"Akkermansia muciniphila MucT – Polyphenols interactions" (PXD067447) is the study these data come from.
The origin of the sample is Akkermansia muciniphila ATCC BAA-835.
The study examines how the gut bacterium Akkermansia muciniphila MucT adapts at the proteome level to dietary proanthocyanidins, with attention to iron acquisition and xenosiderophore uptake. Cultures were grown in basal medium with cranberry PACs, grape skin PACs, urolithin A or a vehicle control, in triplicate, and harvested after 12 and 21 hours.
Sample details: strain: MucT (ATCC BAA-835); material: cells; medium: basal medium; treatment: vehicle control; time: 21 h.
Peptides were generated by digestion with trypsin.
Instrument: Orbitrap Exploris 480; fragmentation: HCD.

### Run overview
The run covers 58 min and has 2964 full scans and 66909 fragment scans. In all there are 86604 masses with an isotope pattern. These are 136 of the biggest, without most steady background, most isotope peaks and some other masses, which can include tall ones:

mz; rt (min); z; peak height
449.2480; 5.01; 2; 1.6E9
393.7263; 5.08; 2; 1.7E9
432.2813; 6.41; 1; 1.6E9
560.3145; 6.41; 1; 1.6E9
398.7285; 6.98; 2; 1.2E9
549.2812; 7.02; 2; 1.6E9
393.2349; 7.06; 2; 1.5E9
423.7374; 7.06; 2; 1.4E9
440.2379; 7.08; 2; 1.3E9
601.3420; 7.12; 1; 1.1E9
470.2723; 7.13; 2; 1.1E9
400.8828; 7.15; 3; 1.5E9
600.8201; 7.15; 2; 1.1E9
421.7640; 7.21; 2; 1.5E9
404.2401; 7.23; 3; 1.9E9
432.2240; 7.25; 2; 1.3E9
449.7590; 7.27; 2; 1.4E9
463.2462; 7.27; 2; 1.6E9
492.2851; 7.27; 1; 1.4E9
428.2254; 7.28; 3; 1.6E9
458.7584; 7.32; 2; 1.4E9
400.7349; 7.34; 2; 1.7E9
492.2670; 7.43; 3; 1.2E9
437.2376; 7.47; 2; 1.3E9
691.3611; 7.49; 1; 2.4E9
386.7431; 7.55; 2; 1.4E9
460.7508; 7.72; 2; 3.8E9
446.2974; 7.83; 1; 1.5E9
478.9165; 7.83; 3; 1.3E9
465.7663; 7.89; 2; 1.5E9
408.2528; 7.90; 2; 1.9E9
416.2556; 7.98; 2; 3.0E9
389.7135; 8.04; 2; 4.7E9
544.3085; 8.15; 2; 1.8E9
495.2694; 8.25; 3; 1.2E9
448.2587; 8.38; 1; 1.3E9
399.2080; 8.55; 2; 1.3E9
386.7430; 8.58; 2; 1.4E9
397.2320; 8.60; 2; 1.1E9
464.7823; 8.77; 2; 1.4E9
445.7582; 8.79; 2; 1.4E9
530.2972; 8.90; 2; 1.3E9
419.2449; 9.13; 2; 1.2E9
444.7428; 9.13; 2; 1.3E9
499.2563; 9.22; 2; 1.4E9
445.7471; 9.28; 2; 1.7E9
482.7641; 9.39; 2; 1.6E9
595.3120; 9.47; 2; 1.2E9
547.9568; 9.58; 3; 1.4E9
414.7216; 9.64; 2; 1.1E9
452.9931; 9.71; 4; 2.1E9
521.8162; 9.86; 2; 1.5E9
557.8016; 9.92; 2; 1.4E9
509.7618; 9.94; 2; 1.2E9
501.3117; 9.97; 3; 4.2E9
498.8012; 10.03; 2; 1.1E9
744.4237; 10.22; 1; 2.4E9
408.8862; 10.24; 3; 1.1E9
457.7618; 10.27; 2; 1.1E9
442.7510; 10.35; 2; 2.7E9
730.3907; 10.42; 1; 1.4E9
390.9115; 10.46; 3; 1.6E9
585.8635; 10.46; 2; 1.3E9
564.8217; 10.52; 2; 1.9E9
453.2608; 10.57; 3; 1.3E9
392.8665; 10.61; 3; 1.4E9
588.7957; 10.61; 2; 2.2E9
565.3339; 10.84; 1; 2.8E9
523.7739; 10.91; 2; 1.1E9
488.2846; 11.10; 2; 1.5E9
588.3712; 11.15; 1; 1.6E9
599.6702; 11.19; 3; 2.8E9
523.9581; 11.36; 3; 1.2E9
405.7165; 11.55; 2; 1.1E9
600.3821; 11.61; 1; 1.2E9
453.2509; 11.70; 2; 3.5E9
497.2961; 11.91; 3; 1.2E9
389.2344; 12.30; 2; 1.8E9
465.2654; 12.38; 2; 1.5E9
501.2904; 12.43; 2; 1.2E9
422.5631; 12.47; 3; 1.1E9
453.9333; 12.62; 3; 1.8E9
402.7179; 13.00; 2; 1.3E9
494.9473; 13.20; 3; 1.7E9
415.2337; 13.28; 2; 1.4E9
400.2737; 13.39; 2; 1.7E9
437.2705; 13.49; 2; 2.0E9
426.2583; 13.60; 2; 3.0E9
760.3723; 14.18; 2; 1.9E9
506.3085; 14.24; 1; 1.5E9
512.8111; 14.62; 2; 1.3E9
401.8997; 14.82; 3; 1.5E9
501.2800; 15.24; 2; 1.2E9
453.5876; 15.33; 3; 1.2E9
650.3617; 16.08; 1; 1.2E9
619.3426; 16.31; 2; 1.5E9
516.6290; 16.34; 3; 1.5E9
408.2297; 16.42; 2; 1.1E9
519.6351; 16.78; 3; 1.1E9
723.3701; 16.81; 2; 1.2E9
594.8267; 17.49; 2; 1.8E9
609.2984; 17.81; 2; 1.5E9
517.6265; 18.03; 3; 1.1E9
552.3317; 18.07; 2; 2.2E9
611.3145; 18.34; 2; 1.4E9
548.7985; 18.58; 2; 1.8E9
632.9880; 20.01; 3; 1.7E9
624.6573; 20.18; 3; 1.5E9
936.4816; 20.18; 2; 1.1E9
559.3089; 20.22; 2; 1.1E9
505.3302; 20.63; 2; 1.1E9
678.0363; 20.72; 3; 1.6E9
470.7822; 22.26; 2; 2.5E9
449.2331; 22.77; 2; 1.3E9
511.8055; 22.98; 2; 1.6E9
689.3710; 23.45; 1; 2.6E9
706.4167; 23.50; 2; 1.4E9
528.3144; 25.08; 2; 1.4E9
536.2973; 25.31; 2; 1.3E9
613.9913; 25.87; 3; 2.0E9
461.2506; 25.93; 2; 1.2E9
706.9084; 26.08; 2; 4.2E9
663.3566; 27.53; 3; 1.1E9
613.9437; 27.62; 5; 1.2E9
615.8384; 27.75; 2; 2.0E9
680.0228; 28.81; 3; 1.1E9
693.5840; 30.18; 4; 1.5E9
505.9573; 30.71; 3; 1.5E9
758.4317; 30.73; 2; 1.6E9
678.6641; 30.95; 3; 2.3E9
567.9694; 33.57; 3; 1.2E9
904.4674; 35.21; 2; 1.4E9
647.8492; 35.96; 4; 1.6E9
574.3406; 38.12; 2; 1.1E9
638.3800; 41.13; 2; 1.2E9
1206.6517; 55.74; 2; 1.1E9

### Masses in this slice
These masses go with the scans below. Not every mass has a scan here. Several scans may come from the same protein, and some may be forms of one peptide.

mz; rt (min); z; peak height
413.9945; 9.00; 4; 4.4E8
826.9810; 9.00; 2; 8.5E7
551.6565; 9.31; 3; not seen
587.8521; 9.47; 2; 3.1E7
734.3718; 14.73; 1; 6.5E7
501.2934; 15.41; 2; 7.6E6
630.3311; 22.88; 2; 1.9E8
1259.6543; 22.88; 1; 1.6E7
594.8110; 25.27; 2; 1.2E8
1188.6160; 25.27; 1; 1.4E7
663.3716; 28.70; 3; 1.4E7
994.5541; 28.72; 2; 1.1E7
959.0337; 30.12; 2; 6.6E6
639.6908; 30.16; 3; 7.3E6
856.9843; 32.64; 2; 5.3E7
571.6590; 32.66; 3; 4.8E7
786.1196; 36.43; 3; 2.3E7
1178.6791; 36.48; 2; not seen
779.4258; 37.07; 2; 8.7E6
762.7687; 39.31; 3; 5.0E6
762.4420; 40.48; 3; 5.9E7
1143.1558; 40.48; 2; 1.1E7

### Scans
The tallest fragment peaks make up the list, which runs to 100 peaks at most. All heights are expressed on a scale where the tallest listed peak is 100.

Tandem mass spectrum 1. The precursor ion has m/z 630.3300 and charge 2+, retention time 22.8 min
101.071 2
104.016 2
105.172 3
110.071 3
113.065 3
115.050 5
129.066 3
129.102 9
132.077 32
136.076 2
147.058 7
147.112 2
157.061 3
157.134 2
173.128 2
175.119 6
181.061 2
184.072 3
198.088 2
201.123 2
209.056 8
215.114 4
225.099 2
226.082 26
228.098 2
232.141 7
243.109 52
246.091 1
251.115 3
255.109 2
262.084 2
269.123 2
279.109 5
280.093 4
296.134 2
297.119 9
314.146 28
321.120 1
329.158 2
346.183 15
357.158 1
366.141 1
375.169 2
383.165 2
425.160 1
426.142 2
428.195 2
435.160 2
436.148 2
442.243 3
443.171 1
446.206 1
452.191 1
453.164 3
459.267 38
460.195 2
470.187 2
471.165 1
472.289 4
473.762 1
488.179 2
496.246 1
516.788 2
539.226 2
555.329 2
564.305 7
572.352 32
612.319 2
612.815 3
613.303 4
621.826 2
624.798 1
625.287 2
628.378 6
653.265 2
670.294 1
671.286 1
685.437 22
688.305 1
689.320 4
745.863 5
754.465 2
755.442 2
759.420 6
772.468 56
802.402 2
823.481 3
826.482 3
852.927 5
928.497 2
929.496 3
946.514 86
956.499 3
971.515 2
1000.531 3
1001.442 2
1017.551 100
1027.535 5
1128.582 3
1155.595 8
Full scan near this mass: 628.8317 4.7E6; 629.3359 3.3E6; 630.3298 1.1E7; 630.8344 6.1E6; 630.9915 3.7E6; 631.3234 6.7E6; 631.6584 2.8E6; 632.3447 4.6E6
Leading candidate: ANQACSLILNGR [99%]
Protein: Large ribosomal subunit protein bL17 (rplQ, B2UL54)
Matched peaks: imm(Q) 101.071, int. SL-CO 173.128, y1 175.119, int. SL 201.123, y2-NH3 215.114, y2 232.141, int. NQ 243.109, int. ACS 262.084, b3-H2O 296.134, b3-NH3 297.119, b3 314.146, y3-NH3 329.158, y3 346.183, int. ACSL 375.169, y4-NH3 442.243, y4 459.267, b5-NH3 471.165, y9++ 473.762, y5-NH3 555.329, y5 572.352, b7-H2O 670.294, b7-NH3 671.286, y6 685.437, b7 688.305, y7-NH3 755.442, y7 772.468, y9-H2O 928.497, y9-NH3 929.496, y9 946.514

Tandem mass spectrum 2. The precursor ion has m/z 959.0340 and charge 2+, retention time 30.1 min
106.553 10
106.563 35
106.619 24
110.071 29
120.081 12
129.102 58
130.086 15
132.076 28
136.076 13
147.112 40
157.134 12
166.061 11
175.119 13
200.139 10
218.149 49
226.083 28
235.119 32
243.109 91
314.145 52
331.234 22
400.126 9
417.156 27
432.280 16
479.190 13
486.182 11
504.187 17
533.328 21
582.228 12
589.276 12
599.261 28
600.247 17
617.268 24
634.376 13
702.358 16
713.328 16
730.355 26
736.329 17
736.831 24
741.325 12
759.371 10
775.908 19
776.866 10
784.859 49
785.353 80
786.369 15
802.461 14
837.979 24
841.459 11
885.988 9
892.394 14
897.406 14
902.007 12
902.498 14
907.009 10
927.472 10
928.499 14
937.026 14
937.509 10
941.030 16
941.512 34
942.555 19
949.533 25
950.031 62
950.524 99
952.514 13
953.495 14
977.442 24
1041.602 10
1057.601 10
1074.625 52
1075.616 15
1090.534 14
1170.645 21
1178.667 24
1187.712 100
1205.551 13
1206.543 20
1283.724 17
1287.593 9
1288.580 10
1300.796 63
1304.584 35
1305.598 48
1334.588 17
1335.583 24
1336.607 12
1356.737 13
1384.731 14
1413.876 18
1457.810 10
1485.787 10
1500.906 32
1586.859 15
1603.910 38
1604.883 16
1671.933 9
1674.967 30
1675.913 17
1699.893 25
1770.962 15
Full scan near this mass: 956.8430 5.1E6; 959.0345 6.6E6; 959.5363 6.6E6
Leading candidate: NQACSLILNGRITTTLAK [99%]
Protein: Large ribosomal subunit protein bL17 (rplQ, B2UL54)
Matched peaks: y1-H2O 129.102, y1-NH3 130.086, y1 147.112, y2-H2O 200.139, y2 218.149, b2-NH3 226.083, b2 243.109, b3 314.145, y3 331.234, b4-NH3 400.126, b4 417.156, y4 432.280, b5 504.187, y5 533.328, a6 589.276, b6-H2O 599.261, b6-NH3 600.247, b6 617.268, y6 634.376, a7 702.358, b7-NH3 713.328, b7 730.355, y15++ 802.461, y16++ 837.979, b16-H2O++ 841.459, b17++ 885.988, y17++ 902.007, precursor-H2O++ 950.031, precursor-NH3++ 950.524, y10-NH3 1057.601, y10 1074.625, y11 1187.712, y12 1300.796, a13 1356.737, b13 1384.731, y13 1413.876, b14 1485.787, y14 1500.906, y15 1603.910, y16 1674.967, b17 1770.962

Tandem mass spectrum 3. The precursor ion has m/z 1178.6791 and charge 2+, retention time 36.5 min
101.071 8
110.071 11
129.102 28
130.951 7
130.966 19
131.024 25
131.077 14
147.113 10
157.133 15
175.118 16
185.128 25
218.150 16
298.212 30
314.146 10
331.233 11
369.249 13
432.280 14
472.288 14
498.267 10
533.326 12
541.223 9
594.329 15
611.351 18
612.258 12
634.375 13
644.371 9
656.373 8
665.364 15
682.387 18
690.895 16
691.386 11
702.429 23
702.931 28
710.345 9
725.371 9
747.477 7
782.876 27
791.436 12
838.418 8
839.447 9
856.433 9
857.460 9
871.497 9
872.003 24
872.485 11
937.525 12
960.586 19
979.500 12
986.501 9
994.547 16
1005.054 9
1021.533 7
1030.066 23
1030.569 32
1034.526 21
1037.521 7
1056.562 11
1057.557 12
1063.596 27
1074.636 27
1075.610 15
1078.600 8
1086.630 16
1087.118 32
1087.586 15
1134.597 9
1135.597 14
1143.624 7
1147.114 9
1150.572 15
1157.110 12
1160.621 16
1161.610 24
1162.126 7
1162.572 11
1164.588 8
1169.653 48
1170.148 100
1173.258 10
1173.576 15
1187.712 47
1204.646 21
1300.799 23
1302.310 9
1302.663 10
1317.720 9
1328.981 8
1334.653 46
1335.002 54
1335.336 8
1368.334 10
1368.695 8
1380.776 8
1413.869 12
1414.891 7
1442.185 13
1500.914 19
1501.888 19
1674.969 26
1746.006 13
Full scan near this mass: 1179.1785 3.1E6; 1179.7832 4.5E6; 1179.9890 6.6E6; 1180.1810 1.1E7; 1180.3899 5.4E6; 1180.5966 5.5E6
Against scan 2, this peptide measures about 439.29 Da heavier. Recurring here: that scan's y4, y5, y6, y10, y11, y12, y13 and y14. Moved by the same mass: scan 2's b2 to 682.387 (b7 here), b4 to 856.433 (b8 here), b6 to 1056.562 (b10 here), b7 to 1169.653 (b11 here).
Leading candidate: ALLANQAC[+71.0371]SLILNGRITTTLAK [90%]
Protein: Large ribosomal subunit protein bL17 (rplQ, B2UL54)
Matched peaks: imm(Q) 101.071, y1-H2O 129.102, y1 147.113, a2 157.133, b2 185.128, y2 218.150, b3 298.212, int. ANQ 314.146, y3 331.233, b4 369.249, y4 432.280, int. RITT 472.288, y5 533.326, b6-NH3 594.329, b6 611.351, y6 634.375, b7-NH3 665.364, b7 682.387, b8-H2O 838.418, b8 856.433, y17++ 937.525, y9 960.586, y18++ 994.547, b19-NH3++ 1005.054, y19++ 1030.066, y19++ isotope 1030.569, b10 1056.562, b10 isotope 1057.557, y10 1074.636, y20++ 1086.630, b11 1169.653, precursor-NH3++ 1170.148, y11 1187.712, y12 1300.799, y13 1413.869, y14 1500.914, y15 1674.969, y16 1746.006

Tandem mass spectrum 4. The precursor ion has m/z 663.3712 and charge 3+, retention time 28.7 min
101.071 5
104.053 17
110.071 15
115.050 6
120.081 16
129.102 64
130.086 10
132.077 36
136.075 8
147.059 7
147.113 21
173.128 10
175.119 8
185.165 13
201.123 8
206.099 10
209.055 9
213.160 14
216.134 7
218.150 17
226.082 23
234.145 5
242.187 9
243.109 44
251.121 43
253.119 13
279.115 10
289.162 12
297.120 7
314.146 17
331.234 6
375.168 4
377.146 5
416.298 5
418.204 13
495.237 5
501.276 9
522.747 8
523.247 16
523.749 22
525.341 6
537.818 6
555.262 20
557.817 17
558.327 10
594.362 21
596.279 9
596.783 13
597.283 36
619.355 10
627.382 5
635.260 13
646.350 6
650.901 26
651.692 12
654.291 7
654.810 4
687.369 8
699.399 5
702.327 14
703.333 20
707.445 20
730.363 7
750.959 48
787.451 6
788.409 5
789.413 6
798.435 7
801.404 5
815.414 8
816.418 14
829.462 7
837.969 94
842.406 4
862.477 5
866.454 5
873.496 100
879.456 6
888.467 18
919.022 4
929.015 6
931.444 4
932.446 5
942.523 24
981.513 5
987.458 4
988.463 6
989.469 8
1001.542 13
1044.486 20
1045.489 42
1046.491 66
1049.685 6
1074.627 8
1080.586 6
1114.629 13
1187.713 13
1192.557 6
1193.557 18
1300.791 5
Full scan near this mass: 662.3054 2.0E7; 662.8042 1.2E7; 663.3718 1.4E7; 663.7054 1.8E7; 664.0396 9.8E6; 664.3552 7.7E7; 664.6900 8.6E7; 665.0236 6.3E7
Relative to scan 2, this peptide measures about 71.04 Da heavier. The peaks in common include that scan's y1, y2, y3, y10, y11 and y12. Shifted by that mass: scan 2's b2 to 314.146 (b3 here).
Leading candidate: ANQACSLILNGRITTTLAK [99%]
Protein: Large ribosomal subunit protein bL17 (rplQ, B2UL54)
Matched peaks: imm(Q) 101.071, y1-H2O 129.102, y1-NH3 130.086, y1 147.113, y2-NH3 201.123, y2 218.150, b3-NH3 297.120, b3 314.146, y3 331.234, int. ACSL 375.168, y10++ 537.818, y11++ 594.362, y12++ 650.901, y13++ 707.445, y14++ 750.959, y16-NH3++ 829.462, y10 1074.627, y11 1187.713, y12 1300.791

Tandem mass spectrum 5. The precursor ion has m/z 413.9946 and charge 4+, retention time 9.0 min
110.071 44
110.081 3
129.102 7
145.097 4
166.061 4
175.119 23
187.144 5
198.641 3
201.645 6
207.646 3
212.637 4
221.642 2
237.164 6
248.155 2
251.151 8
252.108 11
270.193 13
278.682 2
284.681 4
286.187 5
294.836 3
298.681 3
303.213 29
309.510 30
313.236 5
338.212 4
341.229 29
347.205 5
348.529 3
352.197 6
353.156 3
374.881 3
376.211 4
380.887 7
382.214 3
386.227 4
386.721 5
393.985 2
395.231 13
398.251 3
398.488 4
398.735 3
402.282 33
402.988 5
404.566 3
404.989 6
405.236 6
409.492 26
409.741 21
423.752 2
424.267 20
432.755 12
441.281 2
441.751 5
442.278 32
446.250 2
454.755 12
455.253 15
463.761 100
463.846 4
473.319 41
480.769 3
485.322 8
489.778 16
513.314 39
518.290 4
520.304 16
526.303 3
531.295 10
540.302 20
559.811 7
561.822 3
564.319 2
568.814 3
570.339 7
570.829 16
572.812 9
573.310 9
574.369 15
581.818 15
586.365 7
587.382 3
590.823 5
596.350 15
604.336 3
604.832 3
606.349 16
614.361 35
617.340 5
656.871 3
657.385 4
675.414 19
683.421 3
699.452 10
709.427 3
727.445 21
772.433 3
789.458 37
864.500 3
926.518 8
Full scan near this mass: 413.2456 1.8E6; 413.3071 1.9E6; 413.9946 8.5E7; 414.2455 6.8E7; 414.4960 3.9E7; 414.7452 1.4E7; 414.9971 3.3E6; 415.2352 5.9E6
Leading candidate: RLATATIHNTTAVKR [99%]
Protein: Large ribosomal subunit protein bL17 (rplQ, B2UL54)
Matched peaks: imm(H) 110.071, y1 175.119, y3++ 201.645, b4-H2O++ 212.637, b4++ 221.642, y4++ 237.164, b5-H2O++ 248.155, int. IH 251.151, int. HN 252.108, b2 270.193, y5-H2O++ 278.682, y2-NH3 286.187, b6-H2O++ 298.681, y2 303.213, y8+++ 309.510, a3 313.236, y6++ 338.212, b3 341.229, y9+++ 347.205, int. TIH 352.197, int. HNT 353.156, y10+++ 380.887, y7-H2O++ 386.227, y7-NH3++ 386.721, y7++ 395.231, y3 402.282, y11+++ 404.566, precursor-H2O++++ 409.492, precursor-NH3++++ 409.741, b8-H2O++ 423.752, b4-H2O 424.267, b8++ 432.755, b4 442.278, y8-H2O++ 454.755, y8-NH3++ 455.253, y8++ 463.761, y4 473.319, b9-H2O++ 480.769, a5 485.322, b9++ 489.778, b5 513.314, y9++ 520.304, b10-H2O++ 531.295, b10++ 540.302, y10-H2O++ 561.822, y10++ 570.829, y5 574.369, b11-H2O++ 581.818, a6 586.365, b11++ 590.823, b6-H2O 596.350, y11++ 606.349, b6 614.361, b12-H2O++ 617.340, y12++ 656.871, y6 675.414, a7 699.452, b7 727.445, y7-NH3 772.433, y7 789.458, b8 864.500, y8 926.518

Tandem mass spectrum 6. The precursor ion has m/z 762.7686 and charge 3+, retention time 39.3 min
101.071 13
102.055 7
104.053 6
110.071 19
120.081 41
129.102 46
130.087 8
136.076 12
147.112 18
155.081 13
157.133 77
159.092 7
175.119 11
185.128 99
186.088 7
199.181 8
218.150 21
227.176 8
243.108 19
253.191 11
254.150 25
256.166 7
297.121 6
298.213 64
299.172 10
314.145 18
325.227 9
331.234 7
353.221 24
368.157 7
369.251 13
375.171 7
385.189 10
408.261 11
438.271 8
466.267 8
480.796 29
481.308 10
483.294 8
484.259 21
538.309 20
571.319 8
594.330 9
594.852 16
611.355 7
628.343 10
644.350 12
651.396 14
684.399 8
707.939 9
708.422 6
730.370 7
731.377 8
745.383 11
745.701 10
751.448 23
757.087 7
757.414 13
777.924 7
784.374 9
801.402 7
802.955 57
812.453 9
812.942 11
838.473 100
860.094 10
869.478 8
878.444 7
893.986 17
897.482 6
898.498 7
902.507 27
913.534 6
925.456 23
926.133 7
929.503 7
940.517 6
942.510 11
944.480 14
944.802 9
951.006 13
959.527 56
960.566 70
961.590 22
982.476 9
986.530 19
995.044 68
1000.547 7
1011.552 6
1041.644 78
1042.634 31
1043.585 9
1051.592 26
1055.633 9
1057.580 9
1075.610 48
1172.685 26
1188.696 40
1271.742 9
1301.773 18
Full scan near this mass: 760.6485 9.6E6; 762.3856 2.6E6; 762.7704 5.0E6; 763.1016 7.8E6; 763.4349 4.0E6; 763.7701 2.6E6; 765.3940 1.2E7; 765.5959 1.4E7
Compared with scan 3, this peptide measures about 70.06 Da lighter. Shared peaks include scan 3's b2, b3, b4, b6, y1, y2 and y3. Shifted by that mass, divided by the ion's charge: that scan's y17++ to 902.507, y18++ to 959.527, y19++ to 995.044, y20++ to 1051.592.
Leading candidate: ALLANQACSLILN[+0.9840]GRITTTLAK [98%]
Protein: Large ribosomal subunit protein bL17 (rplQ, B2UL54)
Matched peaks: imm(Q) 101.071, y1-H2O 129.102, y1-NH3 130.087, y1 147.112, a2 157.133, b2 185.128, int. AN 186.088, int. LL-CO 199.181, y2 218.150, int. LL 227.176, int. NQ 243.108, b3 298.213, int. LAN 299.172, int. ANQ 314.145, y3 331.234, b4 369.251, int. ACSL 375.171, b5-NH3 466.267, y9++ 480.796, b5 483.294, y10++ 538.309, b6-NH3 594.330, y11++ 594.852, b6 611.355, y12++ 651.396, y13++ 707.939, y14++ 751.448, precursor-NH3+++ 757.087, y15++ 802.955, y16++ 838.473, y17-NH3++ 893.986, y17++ 902.507, y18-NH3++ 951.006, y18++ 959.527, y19-NH3++ 986.530, y19++ 995.044, y20++ 1051.592, y10 1075.610, y11 1188.696, y12 1301.773

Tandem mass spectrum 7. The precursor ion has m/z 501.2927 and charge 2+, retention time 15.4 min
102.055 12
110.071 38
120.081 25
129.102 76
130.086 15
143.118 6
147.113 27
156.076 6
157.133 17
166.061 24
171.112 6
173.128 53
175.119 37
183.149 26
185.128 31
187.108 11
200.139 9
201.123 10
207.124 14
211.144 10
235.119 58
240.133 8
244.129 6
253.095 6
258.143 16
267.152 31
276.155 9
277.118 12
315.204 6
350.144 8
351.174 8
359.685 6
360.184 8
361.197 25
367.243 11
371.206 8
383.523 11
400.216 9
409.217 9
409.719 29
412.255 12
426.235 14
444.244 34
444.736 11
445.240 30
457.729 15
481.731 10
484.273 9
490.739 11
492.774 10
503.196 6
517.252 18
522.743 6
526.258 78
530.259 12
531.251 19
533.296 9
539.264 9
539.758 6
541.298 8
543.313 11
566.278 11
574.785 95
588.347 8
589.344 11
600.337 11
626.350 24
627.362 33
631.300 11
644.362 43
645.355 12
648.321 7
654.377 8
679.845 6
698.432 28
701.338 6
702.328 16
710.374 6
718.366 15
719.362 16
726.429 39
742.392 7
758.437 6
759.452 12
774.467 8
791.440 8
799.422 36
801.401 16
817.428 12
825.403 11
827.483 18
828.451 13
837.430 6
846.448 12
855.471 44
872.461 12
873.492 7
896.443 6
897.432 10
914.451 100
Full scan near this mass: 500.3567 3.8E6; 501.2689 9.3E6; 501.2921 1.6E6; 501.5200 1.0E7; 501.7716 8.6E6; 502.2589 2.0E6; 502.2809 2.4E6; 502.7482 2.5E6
Leading candidate: [+26.0157]-ALRPYVEK [35%]
Protein: Large ribosomal subunit protein bL17 (rplQ, B2UL54), if the peptide is right
Matched peaks: imm(E) 102.055, y1-H2O 129.102, y1-NH3 130.086, y1 147.113, a2 183.149, b2 211.144, y2-H2O 258.143, y2 276.155, b3 367.243, precursor-NH3++ 492.774, b5 627.362, a6 698.432, b6 726.429, y6 791.440, b7 855.471

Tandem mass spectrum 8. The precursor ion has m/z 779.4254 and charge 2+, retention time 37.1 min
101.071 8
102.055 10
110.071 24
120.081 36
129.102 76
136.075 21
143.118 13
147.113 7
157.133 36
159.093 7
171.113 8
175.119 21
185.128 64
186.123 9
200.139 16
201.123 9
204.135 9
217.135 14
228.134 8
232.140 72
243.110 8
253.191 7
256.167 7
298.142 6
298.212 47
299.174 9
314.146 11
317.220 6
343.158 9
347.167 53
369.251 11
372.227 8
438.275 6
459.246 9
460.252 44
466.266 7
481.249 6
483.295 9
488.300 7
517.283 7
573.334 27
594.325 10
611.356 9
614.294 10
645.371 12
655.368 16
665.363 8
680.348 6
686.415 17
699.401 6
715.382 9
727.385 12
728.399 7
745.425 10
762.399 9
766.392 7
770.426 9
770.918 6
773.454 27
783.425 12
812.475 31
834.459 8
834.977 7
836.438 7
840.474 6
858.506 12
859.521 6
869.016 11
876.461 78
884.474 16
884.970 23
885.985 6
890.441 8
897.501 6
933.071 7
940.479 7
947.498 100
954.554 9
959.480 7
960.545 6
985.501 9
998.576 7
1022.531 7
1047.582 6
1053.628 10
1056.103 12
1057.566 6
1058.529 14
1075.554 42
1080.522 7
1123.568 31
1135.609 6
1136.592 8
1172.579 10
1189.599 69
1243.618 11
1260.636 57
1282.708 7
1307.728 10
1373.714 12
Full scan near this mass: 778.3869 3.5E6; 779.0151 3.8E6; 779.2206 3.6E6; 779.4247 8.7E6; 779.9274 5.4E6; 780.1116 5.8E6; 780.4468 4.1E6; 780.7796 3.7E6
Compared with scan 6, the neutral mass is about 728.45 Da lighter. Shared peaks include scan 6's b2, b3, b4, b5 and b6. Shifted by that mass: scan 6's y10 to 347.167 (y3 here), y11 to 460.252 (y4 here), y12 to 573.334 (y5 here).
Leading candidate: ALLANQACSLILN[+0.9840]GR [99%]
Protein: Large ribosomal subunit protein bL17 (rplQ, B2UL54)
Matched peaks: imm(Q) 101.071, a2 157.133, y1 175.119, b2 185.128, int. SL 201.123, y2 232.140, int. NQ 243.110, b3 298.212, int. ANQ 314.146, y3 347.167, b4 369.251, y4 460.252, b5-NH3 466.266, b5 483.295, y5 573.334, b6-NH3 594.325, b6 611.356, b7-NH3 665.363, y6 686.415, precursor-H2O++ 770.426, precursor-NH3++ 770.918, y7 773.454, y8 876.461, y9 947.498, y10-NH3 1058.529, y10 1075.554, y11-NH3 1172.579, y11 1189.599, y12-NH3 1243.618, y12 1260.636, y13 1373.714

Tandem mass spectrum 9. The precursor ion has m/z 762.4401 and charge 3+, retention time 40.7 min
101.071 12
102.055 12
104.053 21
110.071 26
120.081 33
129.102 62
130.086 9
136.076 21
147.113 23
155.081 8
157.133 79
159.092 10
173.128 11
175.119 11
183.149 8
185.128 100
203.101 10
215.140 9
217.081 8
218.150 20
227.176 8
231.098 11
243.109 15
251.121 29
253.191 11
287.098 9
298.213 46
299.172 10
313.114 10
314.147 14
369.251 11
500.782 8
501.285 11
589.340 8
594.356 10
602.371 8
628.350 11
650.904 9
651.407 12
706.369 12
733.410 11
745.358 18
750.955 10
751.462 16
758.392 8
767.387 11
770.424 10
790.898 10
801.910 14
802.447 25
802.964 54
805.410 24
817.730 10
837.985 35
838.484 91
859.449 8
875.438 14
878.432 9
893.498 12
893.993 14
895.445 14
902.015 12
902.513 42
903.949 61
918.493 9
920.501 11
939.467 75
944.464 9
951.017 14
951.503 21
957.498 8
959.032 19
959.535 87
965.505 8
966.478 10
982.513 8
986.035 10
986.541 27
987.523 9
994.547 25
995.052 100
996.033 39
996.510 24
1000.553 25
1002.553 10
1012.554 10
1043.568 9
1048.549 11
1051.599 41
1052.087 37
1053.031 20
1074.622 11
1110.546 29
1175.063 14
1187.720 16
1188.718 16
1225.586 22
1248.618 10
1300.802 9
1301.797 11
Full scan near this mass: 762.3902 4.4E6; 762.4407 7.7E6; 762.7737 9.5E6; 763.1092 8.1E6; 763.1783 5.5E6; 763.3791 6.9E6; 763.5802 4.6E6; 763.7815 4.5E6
Against scan 6, the neutral mass is about 0.99 Da lighter. Shared peaks include scan 6's b2, b3, b4, y1 and y2. Moved by the same mass, divided by the ion's charge: scan 6's y10 to 1074.622, y11 to 1187.720, y11++ to 594.356, y12 to 1300.802, y12++ to 650.904.
Leading candidate: ALLANQACSLILNGRITTTLAK [99%]
Protein: Large ribosomal subunit protein bL17 (rplQ, B2UL54)
Matched peaks: imm(Q) 101.071, y1-H2O 129.102, y1-NH3 130.086, y1 147.113, a2 157.133, b2 185.128, y2 218.150, b3 298.213, int. LAN 299.172, int. ANQ 314.147, b4 369.251, y11++ 594.356, y12++ 650.904, y12++ isotope 651.407, y14++ 750.955, y14++ isotope 751.462, b8-H2O 767.387, y16++ 837.985, y17-NH3++ 893.498, y17-NH3++ isotope 893.993, y17++ 902.015, y18++ 959.032, y19-NH3++ 986.035, y19++ 994.547, y10 1074.622, y11 1187.720, y11 isotope 1188.718, y12 1300.802, y12 isotope 1301.797

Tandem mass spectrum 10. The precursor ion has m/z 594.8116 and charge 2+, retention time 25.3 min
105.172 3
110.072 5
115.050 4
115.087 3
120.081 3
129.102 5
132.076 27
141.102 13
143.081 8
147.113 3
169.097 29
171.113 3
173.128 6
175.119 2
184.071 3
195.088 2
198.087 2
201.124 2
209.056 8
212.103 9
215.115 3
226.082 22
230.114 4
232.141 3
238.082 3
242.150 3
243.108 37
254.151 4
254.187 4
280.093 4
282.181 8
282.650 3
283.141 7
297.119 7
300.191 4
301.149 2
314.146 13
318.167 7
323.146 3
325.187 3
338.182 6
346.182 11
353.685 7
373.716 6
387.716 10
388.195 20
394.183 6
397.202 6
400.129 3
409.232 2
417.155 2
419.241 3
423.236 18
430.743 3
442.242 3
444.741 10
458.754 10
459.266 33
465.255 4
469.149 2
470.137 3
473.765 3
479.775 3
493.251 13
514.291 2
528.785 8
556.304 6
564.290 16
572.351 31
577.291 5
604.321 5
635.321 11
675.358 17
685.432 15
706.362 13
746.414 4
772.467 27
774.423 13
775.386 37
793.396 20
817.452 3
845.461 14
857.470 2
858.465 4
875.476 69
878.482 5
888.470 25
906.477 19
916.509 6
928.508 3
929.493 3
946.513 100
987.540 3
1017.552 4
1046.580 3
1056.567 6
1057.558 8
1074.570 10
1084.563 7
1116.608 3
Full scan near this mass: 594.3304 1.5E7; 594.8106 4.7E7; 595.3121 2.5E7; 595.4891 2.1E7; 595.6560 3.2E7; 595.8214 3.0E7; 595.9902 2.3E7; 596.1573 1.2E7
Against scan 1, the neutral mass is about 71.04 Da lighter. The peaks in common include scan 1's y2, y3, y4, y5, y6, y7, y9 and y9++. Moved by the same mass: scan 1's b3 to 243.108 (b2 here).
Leading candidate: NQACSLILNGR [99%]
Protein: Large ribosomal subunit protein bL17 (rplQ, B2UL54)
Matched peaks: int. SL-CO 173.128, y1 175.119, int. SL 201.124, a2 215.115, b2-NH3 226.082, y2 232.141, b2 243.108, b3-NH3 297.119, b3 314.146, y3 346.182, b4-NH3 400.129, b4 417.155, y4-NH3 442.242, y4 459.266, y9++ 473.765, y10-H2O++ 528.785, y5 572.351, y6 685.432, y7 772.467, y8-H2O 857.470, y8 875.476, y9-H2O 928.508, y9-NH3 929.493, y9 946.513, y10-H2O 1056.567, y10 1074.570

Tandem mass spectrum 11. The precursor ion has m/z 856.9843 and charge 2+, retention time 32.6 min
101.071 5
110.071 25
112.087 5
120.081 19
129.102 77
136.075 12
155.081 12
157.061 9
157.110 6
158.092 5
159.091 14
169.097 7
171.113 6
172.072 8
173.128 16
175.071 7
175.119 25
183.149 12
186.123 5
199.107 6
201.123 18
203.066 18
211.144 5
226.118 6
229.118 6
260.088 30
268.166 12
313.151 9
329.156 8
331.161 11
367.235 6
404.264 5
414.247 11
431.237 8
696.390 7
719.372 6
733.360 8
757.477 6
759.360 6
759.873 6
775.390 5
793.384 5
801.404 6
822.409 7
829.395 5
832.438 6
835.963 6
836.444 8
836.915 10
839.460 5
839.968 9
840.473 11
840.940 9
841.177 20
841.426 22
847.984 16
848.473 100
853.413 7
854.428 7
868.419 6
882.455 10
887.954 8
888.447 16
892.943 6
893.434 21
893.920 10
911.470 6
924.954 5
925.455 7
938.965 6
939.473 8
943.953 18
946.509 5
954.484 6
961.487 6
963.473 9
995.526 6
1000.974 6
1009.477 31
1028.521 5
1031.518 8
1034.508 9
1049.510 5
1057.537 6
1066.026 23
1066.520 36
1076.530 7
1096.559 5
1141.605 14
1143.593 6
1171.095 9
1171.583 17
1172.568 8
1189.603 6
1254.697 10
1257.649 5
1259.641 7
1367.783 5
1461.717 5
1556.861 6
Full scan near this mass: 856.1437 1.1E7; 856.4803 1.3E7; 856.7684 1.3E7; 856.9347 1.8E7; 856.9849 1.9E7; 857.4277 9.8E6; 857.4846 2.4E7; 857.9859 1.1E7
Compared with scan 1, the neutral mass is about 453.31 Da heavier. Shared peaks include scan 1's y1 and y9. Shifted by that mass: that scan's b7 to 1141.605 (b11 here).
Leading candidate: RALLANQACSLILNGR [99%]
Protein: Large ribosomal subunit protein bL17 (rplQ, B2UL54)
Matched peaks: imm(Q) 101.071, imm(R-NH3) 112.087, y1-H2O 157.110, y1-NH3 158.092, y1 175.119, y3-NH3 329.156, precursor-H2O++ 847.984, precursor-NH3++ 848.473, y9 946.509, b10 1028.521, y10-NH3 1057.537, b11 1141.605, y11-NH3 1171.583, b12 1254.697, y12 1259.641, b13 1367.783, y15 1556.861
Probable co-eluting peptide: TKPGNTVWAETTFHAPVEGTMHAMVGFDAPAR [z=4] - y4 414.247, y7 733.360, y9 963.473, y10 1034.508

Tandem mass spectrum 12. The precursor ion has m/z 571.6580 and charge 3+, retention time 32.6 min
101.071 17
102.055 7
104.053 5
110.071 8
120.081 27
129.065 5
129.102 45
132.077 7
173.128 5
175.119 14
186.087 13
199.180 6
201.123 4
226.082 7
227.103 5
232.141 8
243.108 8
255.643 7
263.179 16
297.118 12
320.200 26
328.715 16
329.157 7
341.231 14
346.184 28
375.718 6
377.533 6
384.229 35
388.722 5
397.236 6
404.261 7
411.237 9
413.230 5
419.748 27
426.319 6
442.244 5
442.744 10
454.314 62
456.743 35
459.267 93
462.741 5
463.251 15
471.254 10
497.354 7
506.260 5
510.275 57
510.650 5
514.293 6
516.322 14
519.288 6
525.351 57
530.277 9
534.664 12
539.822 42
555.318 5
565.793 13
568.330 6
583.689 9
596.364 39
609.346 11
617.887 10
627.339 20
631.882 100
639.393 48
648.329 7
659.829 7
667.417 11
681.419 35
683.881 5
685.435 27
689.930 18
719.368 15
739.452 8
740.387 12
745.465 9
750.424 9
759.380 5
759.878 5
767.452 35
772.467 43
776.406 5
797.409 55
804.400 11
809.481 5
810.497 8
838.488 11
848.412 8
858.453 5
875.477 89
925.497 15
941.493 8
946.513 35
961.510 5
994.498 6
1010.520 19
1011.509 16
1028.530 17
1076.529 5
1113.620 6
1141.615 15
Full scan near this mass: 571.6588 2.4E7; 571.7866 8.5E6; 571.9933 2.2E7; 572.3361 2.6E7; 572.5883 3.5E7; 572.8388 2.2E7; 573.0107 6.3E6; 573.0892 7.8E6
Same neutral mass as scan 11, in a different charge state and at about the same time. Recurring here: that scan's b10, b11, y1 and y9.
Leading candidate: RALLANQACSLILNGR [99%]
Protein: Large ribosomal subunit protein bL17 (rplQ, B2UL54)
Matched peaks: imm(Q) 101.071, int. SL-CO 173.128, y1 175.119, int. AN 186.087, int. SL 201.123, y2 232.141, int. NQ 243.108, b5++ 263.179, b6++ 320.200, y3-NH3 329.157, b3 341.231, y3 346.184, b7-NH3++ 375.718, b7++ 384.229, b8-NH3++ 411.237, b8++ 419.748, a4 426.319, y4-NH3 442.244, b4 454.314, y4 459.267, b9-NH3++ 462.741, b9++ 471.254, a5 497.354, b10-NH3++ 506.260, b5 525.351, b6 639.393, y6 685.435, a7 739.452, b7-NH3 750.424, b7 767.452, y7 772.467, a8 810.497, b8 838.488, y8-NH3 858.453, y8 875.477, b9 941.493, y9 946.513, b10-H2O 1010.520, b10-NH3 1011.509, b10 1028.530, a11 1113.620, b11 1141.615
Probable co-eluting peptide: ARRPELLLELAVKGMVPHTR [z=4] - y4 510.275, y5 609.346, y6 740.387, y7 797.409, y8 925.497

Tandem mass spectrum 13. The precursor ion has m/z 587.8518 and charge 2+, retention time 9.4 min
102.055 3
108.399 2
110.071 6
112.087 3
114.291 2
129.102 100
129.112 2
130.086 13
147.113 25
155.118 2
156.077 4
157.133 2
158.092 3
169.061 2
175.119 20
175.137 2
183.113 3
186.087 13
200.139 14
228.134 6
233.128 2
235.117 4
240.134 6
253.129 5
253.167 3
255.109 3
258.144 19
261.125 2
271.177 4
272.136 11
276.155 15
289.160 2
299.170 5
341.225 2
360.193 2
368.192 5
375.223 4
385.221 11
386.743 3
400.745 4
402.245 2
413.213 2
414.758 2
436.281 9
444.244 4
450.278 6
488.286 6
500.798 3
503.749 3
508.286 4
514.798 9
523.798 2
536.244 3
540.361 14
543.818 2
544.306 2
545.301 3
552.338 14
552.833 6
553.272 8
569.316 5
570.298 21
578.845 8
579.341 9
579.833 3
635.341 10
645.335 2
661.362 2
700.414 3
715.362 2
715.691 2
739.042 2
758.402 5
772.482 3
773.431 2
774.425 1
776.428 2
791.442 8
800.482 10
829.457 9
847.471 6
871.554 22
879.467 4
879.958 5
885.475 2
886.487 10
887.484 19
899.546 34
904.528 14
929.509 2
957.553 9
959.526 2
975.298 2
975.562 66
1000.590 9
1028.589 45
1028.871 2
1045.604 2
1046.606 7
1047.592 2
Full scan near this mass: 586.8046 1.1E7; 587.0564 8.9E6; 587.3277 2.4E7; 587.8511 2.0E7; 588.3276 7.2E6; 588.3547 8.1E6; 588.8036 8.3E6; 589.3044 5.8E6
Leading candidate: AKALRPYVEK [99%]
Protein: Large ribosomal subunit protein bL17 (rplQ, B2UL54)
Matched peaks: imm(E) 102.055, imm(R-NH3) 112.087, y1-H2O 129.102, y1-NH3 130.086, y1 147.113, b2-NH3 183.113, b2 200.139, int. PY-CO 233.128, b3-H2O 253.167, y2-H2O 258.144, int. PY 261.125, b3 271.177, y2 276.155, int. PYV 360.193, y3 375.223, b7++ 400.745, b8++ 450.278, y8++ 488.286, b9++ 514.798, b5 540.361, y9-NH3++ 543.818, y9++ 552.338, precursor-H2O++ 578.845, precursor-NH3++ 579.341, y5 635.341, a7 772.482, y6-H2O 773.431, y6 791.442, b7 800.482, a8 871.554, b8 899.546, y7 904.528, y8-H2O 957.553, y8 975.562, a9 1000.590, b9 1028.589

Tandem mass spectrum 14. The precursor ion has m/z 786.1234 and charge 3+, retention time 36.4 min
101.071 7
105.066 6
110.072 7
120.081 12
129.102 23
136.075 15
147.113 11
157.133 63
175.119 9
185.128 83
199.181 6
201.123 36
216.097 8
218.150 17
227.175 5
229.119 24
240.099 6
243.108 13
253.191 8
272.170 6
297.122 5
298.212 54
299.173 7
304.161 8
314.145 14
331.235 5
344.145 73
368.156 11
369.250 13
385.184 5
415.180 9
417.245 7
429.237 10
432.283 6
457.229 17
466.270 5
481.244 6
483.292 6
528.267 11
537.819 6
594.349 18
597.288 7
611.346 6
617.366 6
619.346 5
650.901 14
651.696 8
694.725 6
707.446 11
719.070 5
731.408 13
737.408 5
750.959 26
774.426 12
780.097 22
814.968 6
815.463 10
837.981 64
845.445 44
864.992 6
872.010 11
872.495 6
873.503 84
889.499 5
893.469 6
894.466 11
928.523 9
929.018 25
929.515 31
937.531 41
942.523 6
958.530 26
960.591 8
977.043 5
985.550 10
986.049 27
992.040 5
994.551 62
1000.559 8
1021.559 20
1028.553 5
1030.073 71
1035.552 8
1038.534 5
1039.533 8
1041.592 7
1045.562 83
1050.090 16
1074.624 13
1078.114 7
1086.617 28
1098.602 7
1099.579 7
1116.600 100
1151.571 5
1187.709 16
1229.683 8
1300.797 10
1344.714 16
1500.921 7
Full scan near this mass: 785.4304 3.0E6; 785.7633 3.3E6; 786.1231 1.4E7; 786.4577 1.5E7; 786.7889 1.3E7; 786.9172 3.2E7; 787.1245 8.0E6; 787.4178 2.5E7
The same neutral mass as scan 3, in a different charge state and at about the same time. Shared peaks include scan 3's y10, y11, y12, y14, y17++, y18++, y19++ and y20++.
Leading candidate: ALLANQAC[+71.0371]SLILNGRITTTLAK [90%]
Protein: Large ribosomal subunit protein bL17 (rplQ, B2UL54)
Matched peaks: imm(Q) 101.071, y1-H2O 129.102, y1 147.113, a2 157.133, b2 185.128, int. LL-CO 199.181, y2-NH3 201.123, y2 218.150, int. LL 227.175, int. NQ 243.108, b3 298.212, int. LAN 299.173, int. ANQ 314.145, y3 331.235, b4 369.250, int. ANQA 385.184, y4 432.283, b5-NH3 466.270, b5 483.292, y10++ 537.819, b6 611.346, y12++ 650.901, y13++ 707.446, y14++ 750.959, y15++ 837.981, y16-NH3++ 864.992, y16++ 873.503, y17-H2O++ 928.523, y17-NH3++ 929.018, y17-NH3++ isotope 929.515, y17++ 937.531, y9 960.591, y18-H2O++ 985.550, y18-NH3++ 986.049, y18++ 994.551, y19-NH3++ 1021.559, y19++ 1030.073, b10-H2O 1038.534, b10-NH3 1039.533, y10 1074.624, y20++ 1086.617, y11 1187.709, y12 1300.797, y14 1500.921

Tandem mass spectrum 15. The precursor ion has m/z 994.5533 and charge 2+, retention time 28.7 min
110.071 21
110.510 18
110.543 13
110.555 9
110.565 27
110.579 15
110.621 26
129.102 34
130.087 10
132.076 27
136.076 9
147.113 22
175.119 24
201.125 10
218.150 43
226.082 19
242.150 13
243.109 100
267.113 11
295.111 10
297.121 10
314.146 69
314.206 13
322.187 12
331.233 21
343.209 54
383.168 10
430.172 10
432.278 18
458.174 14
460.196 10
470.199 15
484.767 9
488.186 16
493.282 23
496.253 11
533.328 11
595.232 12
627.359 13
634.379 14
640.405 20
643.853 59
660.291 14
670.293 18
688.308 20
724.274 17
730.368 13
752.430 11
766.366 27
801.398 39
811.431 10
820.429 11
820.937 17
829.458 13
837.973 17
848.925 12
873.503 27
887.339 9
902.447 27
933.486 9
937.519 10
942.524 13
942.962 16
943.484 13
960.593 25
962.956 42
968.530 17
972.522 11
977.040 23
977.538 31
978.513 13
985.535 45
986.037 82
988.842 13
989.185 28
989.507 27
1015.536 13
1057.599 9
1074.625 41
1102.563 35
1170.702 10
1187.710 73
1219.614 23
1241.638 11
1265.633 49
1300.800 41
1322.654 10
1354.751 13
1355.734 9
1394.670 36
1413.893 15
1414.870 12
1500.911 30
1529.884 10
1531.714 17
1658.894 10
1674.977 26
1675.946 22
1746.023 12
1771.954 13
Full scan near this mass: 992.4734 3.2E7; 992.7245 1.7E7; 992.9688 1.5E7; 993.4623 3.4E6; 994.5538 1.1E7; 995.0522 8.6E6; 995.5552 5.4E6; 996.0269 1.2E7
The same neutral mass as scan 4, in a different charge state and at about the same time. Recurring here: that scan's b3, y1, y2, y3, y10, y11 and y12.
Leading candidate: ANQACSLILNGRITTTLAK [99%]
Protein: Large ribosomal subunit protein bL17 (rplQ, B2UL54)
Matched peaks: y1-H2O 129.102, y1-NH3 130.087, y1 147.113, y2-NH3 201.125, y2 218.150, b3-NH3 297.121, b3 314.146, y3-NH3 314.206, y3 331.233, y4 432.278, a5 460.196, b5 488.186, y5 533.328, y6 634.379, b7-H2O 670.293, b7 688.308, b8 801.398, b16-H2O++ 820.429, b16-NH3++ 820.937, y16-NH3++ 829.458, y16++ 837.973, y9 960.593, precursor-H2O++ 985.535, precursor-NH3++ 986.037, y10-NH3 1057.599, y10 1074.625, y11-NH3 1170.702, y11 1187.710, b12 1241.638, y12 1300.800, b13 1354.751, y13 1413.893, y14 1500.911, y16 1674.977

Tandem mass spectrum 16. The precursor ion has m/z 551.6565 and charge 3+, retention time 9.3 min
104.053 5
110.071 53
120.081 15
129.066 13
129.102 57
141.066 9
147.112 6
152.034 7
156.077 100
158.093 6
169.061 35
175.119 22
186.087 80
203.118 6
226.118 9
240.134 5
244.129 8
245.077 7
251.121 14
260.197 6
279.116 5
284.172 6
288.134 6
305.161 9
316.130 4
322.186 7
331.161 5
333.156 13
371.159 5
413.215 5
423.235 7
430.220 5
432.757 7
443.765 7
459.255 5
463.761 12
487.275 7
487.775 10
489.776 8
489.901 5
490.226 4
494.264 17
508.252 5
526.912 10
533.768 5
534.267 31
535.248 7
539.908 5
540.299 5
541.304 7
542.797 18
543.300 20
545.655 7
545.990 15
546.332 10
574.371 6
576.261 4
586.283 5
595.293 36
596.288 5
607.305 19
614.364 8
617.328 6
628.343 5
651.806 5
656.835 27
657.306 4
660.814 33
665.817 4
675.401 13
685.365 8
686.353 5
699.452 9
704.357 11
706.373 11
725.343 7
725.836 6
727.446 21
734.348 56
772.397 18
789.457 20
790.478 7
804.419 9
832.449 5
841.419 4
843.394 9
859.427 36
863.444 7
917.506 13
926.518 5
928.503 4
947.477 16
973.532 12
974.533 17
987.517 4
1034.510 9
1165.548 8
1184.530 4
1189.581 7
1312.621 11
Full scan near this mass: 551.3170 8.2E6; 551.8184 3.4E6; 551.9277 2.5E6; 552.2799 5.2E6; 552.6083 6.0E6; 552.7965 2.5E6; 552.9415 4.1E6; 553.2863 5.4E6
Same neutral mass as scan 5, in a different charge state and at about the same time. Recurring here: that scan's b8++, b9++, b10++, y1, y5, y7, y8 and y8++.
Leading candidate: RLATATIHNTTAVKR [90%]
Protein: Large ribosomal subunit protein bL17 (rplQ, B2UL54)
Matched peaks: imm(H) 110.071, y1-NH3 158.093, y1 175.119, b8++ 432.757, y8++ 463.761, b9++ 489.776, b10++ 540.299, precursor-H2O+++ 545.655, y5 574.371, b6 614.364, a7 699.452, b7 727.446, y7 789.457, y8 926.518

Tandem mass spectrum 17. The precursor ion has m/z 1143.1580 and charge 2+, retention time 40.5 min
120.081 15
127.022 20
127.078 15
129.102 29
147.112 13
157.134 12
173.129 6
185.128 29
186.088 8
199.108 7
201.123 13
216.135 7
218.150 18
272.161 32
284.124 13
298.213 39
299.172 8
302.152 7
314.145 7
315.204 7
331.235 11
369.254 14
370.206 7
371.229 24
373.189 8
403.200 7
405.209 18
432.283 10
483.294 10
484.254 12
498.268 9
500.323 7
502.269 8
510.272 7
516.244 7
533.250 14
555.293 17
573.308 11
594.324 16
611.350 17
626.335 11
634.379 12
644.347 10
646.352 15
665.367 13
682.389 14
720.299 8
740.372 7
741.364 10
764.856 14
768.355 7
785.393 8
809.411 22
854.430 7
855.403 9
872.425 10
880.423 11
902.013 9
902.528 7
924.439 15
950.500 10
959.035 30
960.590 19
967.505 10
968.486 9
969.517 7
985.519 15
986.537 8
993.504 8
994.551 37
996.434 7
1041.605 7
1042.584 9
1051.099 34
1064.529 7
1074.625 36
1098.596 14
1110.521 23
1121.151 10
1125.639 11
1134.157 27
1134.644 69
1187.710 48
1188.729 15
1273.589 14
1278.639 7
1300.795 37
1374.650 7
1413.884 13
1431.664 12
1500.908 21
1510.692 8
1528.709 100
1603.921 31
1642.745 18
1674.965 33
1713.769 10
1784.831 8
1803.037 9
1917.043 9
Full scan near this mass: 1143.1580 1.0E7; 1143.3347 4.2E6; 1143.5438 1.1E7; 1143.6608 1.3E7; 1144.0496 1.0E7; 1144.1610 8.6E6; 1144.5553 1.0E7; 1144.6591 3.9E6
The same neutral mass as scan 9, in a different charge state and at about the same time. Shared peaks include that scan's y1, y2, y10, y11, y12, y17++, y18++ and y19++.
Leading candidate: ALLANQACSLILNGRITTTLAK [99%]
Protein: Large ribosomal subunit protein bL17 (rplQ, B2UL54)
Matched peaks: y1-H2O 129.102, y1 147.112, a2 157.134, b2 185.128, int. AN 186.088, y2-NH3 201.123, y2 218.150, b3 298.213, int. LAN 299.172, int. ANQ 314.145, y3 331.235, b4 369.254, y4 432.283, b5 483.294, b6-NH3 594.324, b6 611.350, y6 634.379, b7-NH3 665.367, b7 682.389, b8 785.393, b9-H2O 854.430, b9-NH3 855.403, b9 872.425, y17++ 902.013, y18++ 959.035, y9 960.590, b10-H2O 967.505, b10-NH3 968.486, b19-NH3++ 969.517, b10 985.519, y19++ 994.551, y20-NH3++ 1042.584, y20++ 1051.099, y10 1074.625, b11 1098.596, precursor-H2O++ 1134.157, precursor-NH3++ 1134.644, y11 1187.710, y12 1300.795, y13 1413.884, y14 1500.908, y15 1603.921, y16 1674.965, y17 1803.037, y18 1917.043
Probable co-eluting peptide: SIAVMAANPGTYWDYIQGGSGK [z=2] - b3 272.161, b4 371.229, y5 405.209, b5 502.269, b6 573.308, b7 644.347, y7 646.352, y8 809.411, y9 924.439, y10 1110.521, y11 1273.589, y13 1431.664, y14 1528.709, y15 1642.745, y17 1784.831

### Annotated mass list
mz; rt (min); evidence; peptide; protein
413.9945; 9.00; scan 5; RLATATIHNTTAVKR; rplQ
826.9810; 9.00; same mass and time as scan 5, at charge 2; RLATATIHNTTAVKR; rplQ
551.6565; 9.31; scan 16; RLATATIHNTTAVKR; rplQ
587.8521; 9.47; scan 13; AKALRPYVEK; rplQ
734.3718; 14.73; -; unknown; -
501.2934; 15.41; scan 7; [+26.0157]-ALRPYVEK (only a guess); rplQ, if the peptide is right
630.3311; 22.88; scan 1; ANQACSLILNGR; rplQ
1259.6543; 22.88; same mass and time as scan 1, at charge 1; ANQACSLILNGR; rplQ
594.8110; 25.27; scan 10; NQACSLILNGR; rplQ
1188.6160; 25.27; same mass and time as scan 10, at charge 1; NQACSLILNGR; rplQ
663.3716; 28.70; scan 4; ANQACSLILNGRITTTLAK; rplQ
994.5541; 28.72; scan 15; ANQACSLILNGRITTTLAK; rplQ
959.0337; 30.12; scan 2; NQACSLILNGRITTTLAK; rplQ
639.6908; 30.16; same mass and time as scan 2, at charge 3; NQACSLILNGRITTTLAK; rplQ
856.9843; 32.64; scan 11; RALLANQACSLILNGR; rplQ
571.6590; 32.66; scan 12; RALLANQACSLILNGR; rplQ
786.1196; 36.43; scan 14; ALLANQAC[+71.0371]SLILNGRITTTLAK; rplQ
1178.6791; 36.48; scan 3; ALLANQAC[+71.0371]SLILNGRITTTLAK; rplQ
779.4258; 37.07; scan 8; ALLANQACSLILN[+0.9840]GR; rplQ
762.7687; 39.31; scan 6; ALLANQACSLILN[+0.9840]GRITTTLAK; rplQ
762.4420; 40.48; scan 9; ALLANQACSLILNGRITTTLAK; rplQ
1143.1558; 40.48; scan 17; ALLANQACSLILNGRITTTLAK; rplQ

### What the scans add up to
- Scans 1, 2, 3, 4, 5, 6, 8, 9, 10, 11, 12, 13, 14, 15, 16 and 17: 9 peptides of Large ribosomal subunit protein bL17 (rplQ, B2UL54). These scans cover residues 18-50 and 64-78 of its 136 residues. Scan 7 may belong here too.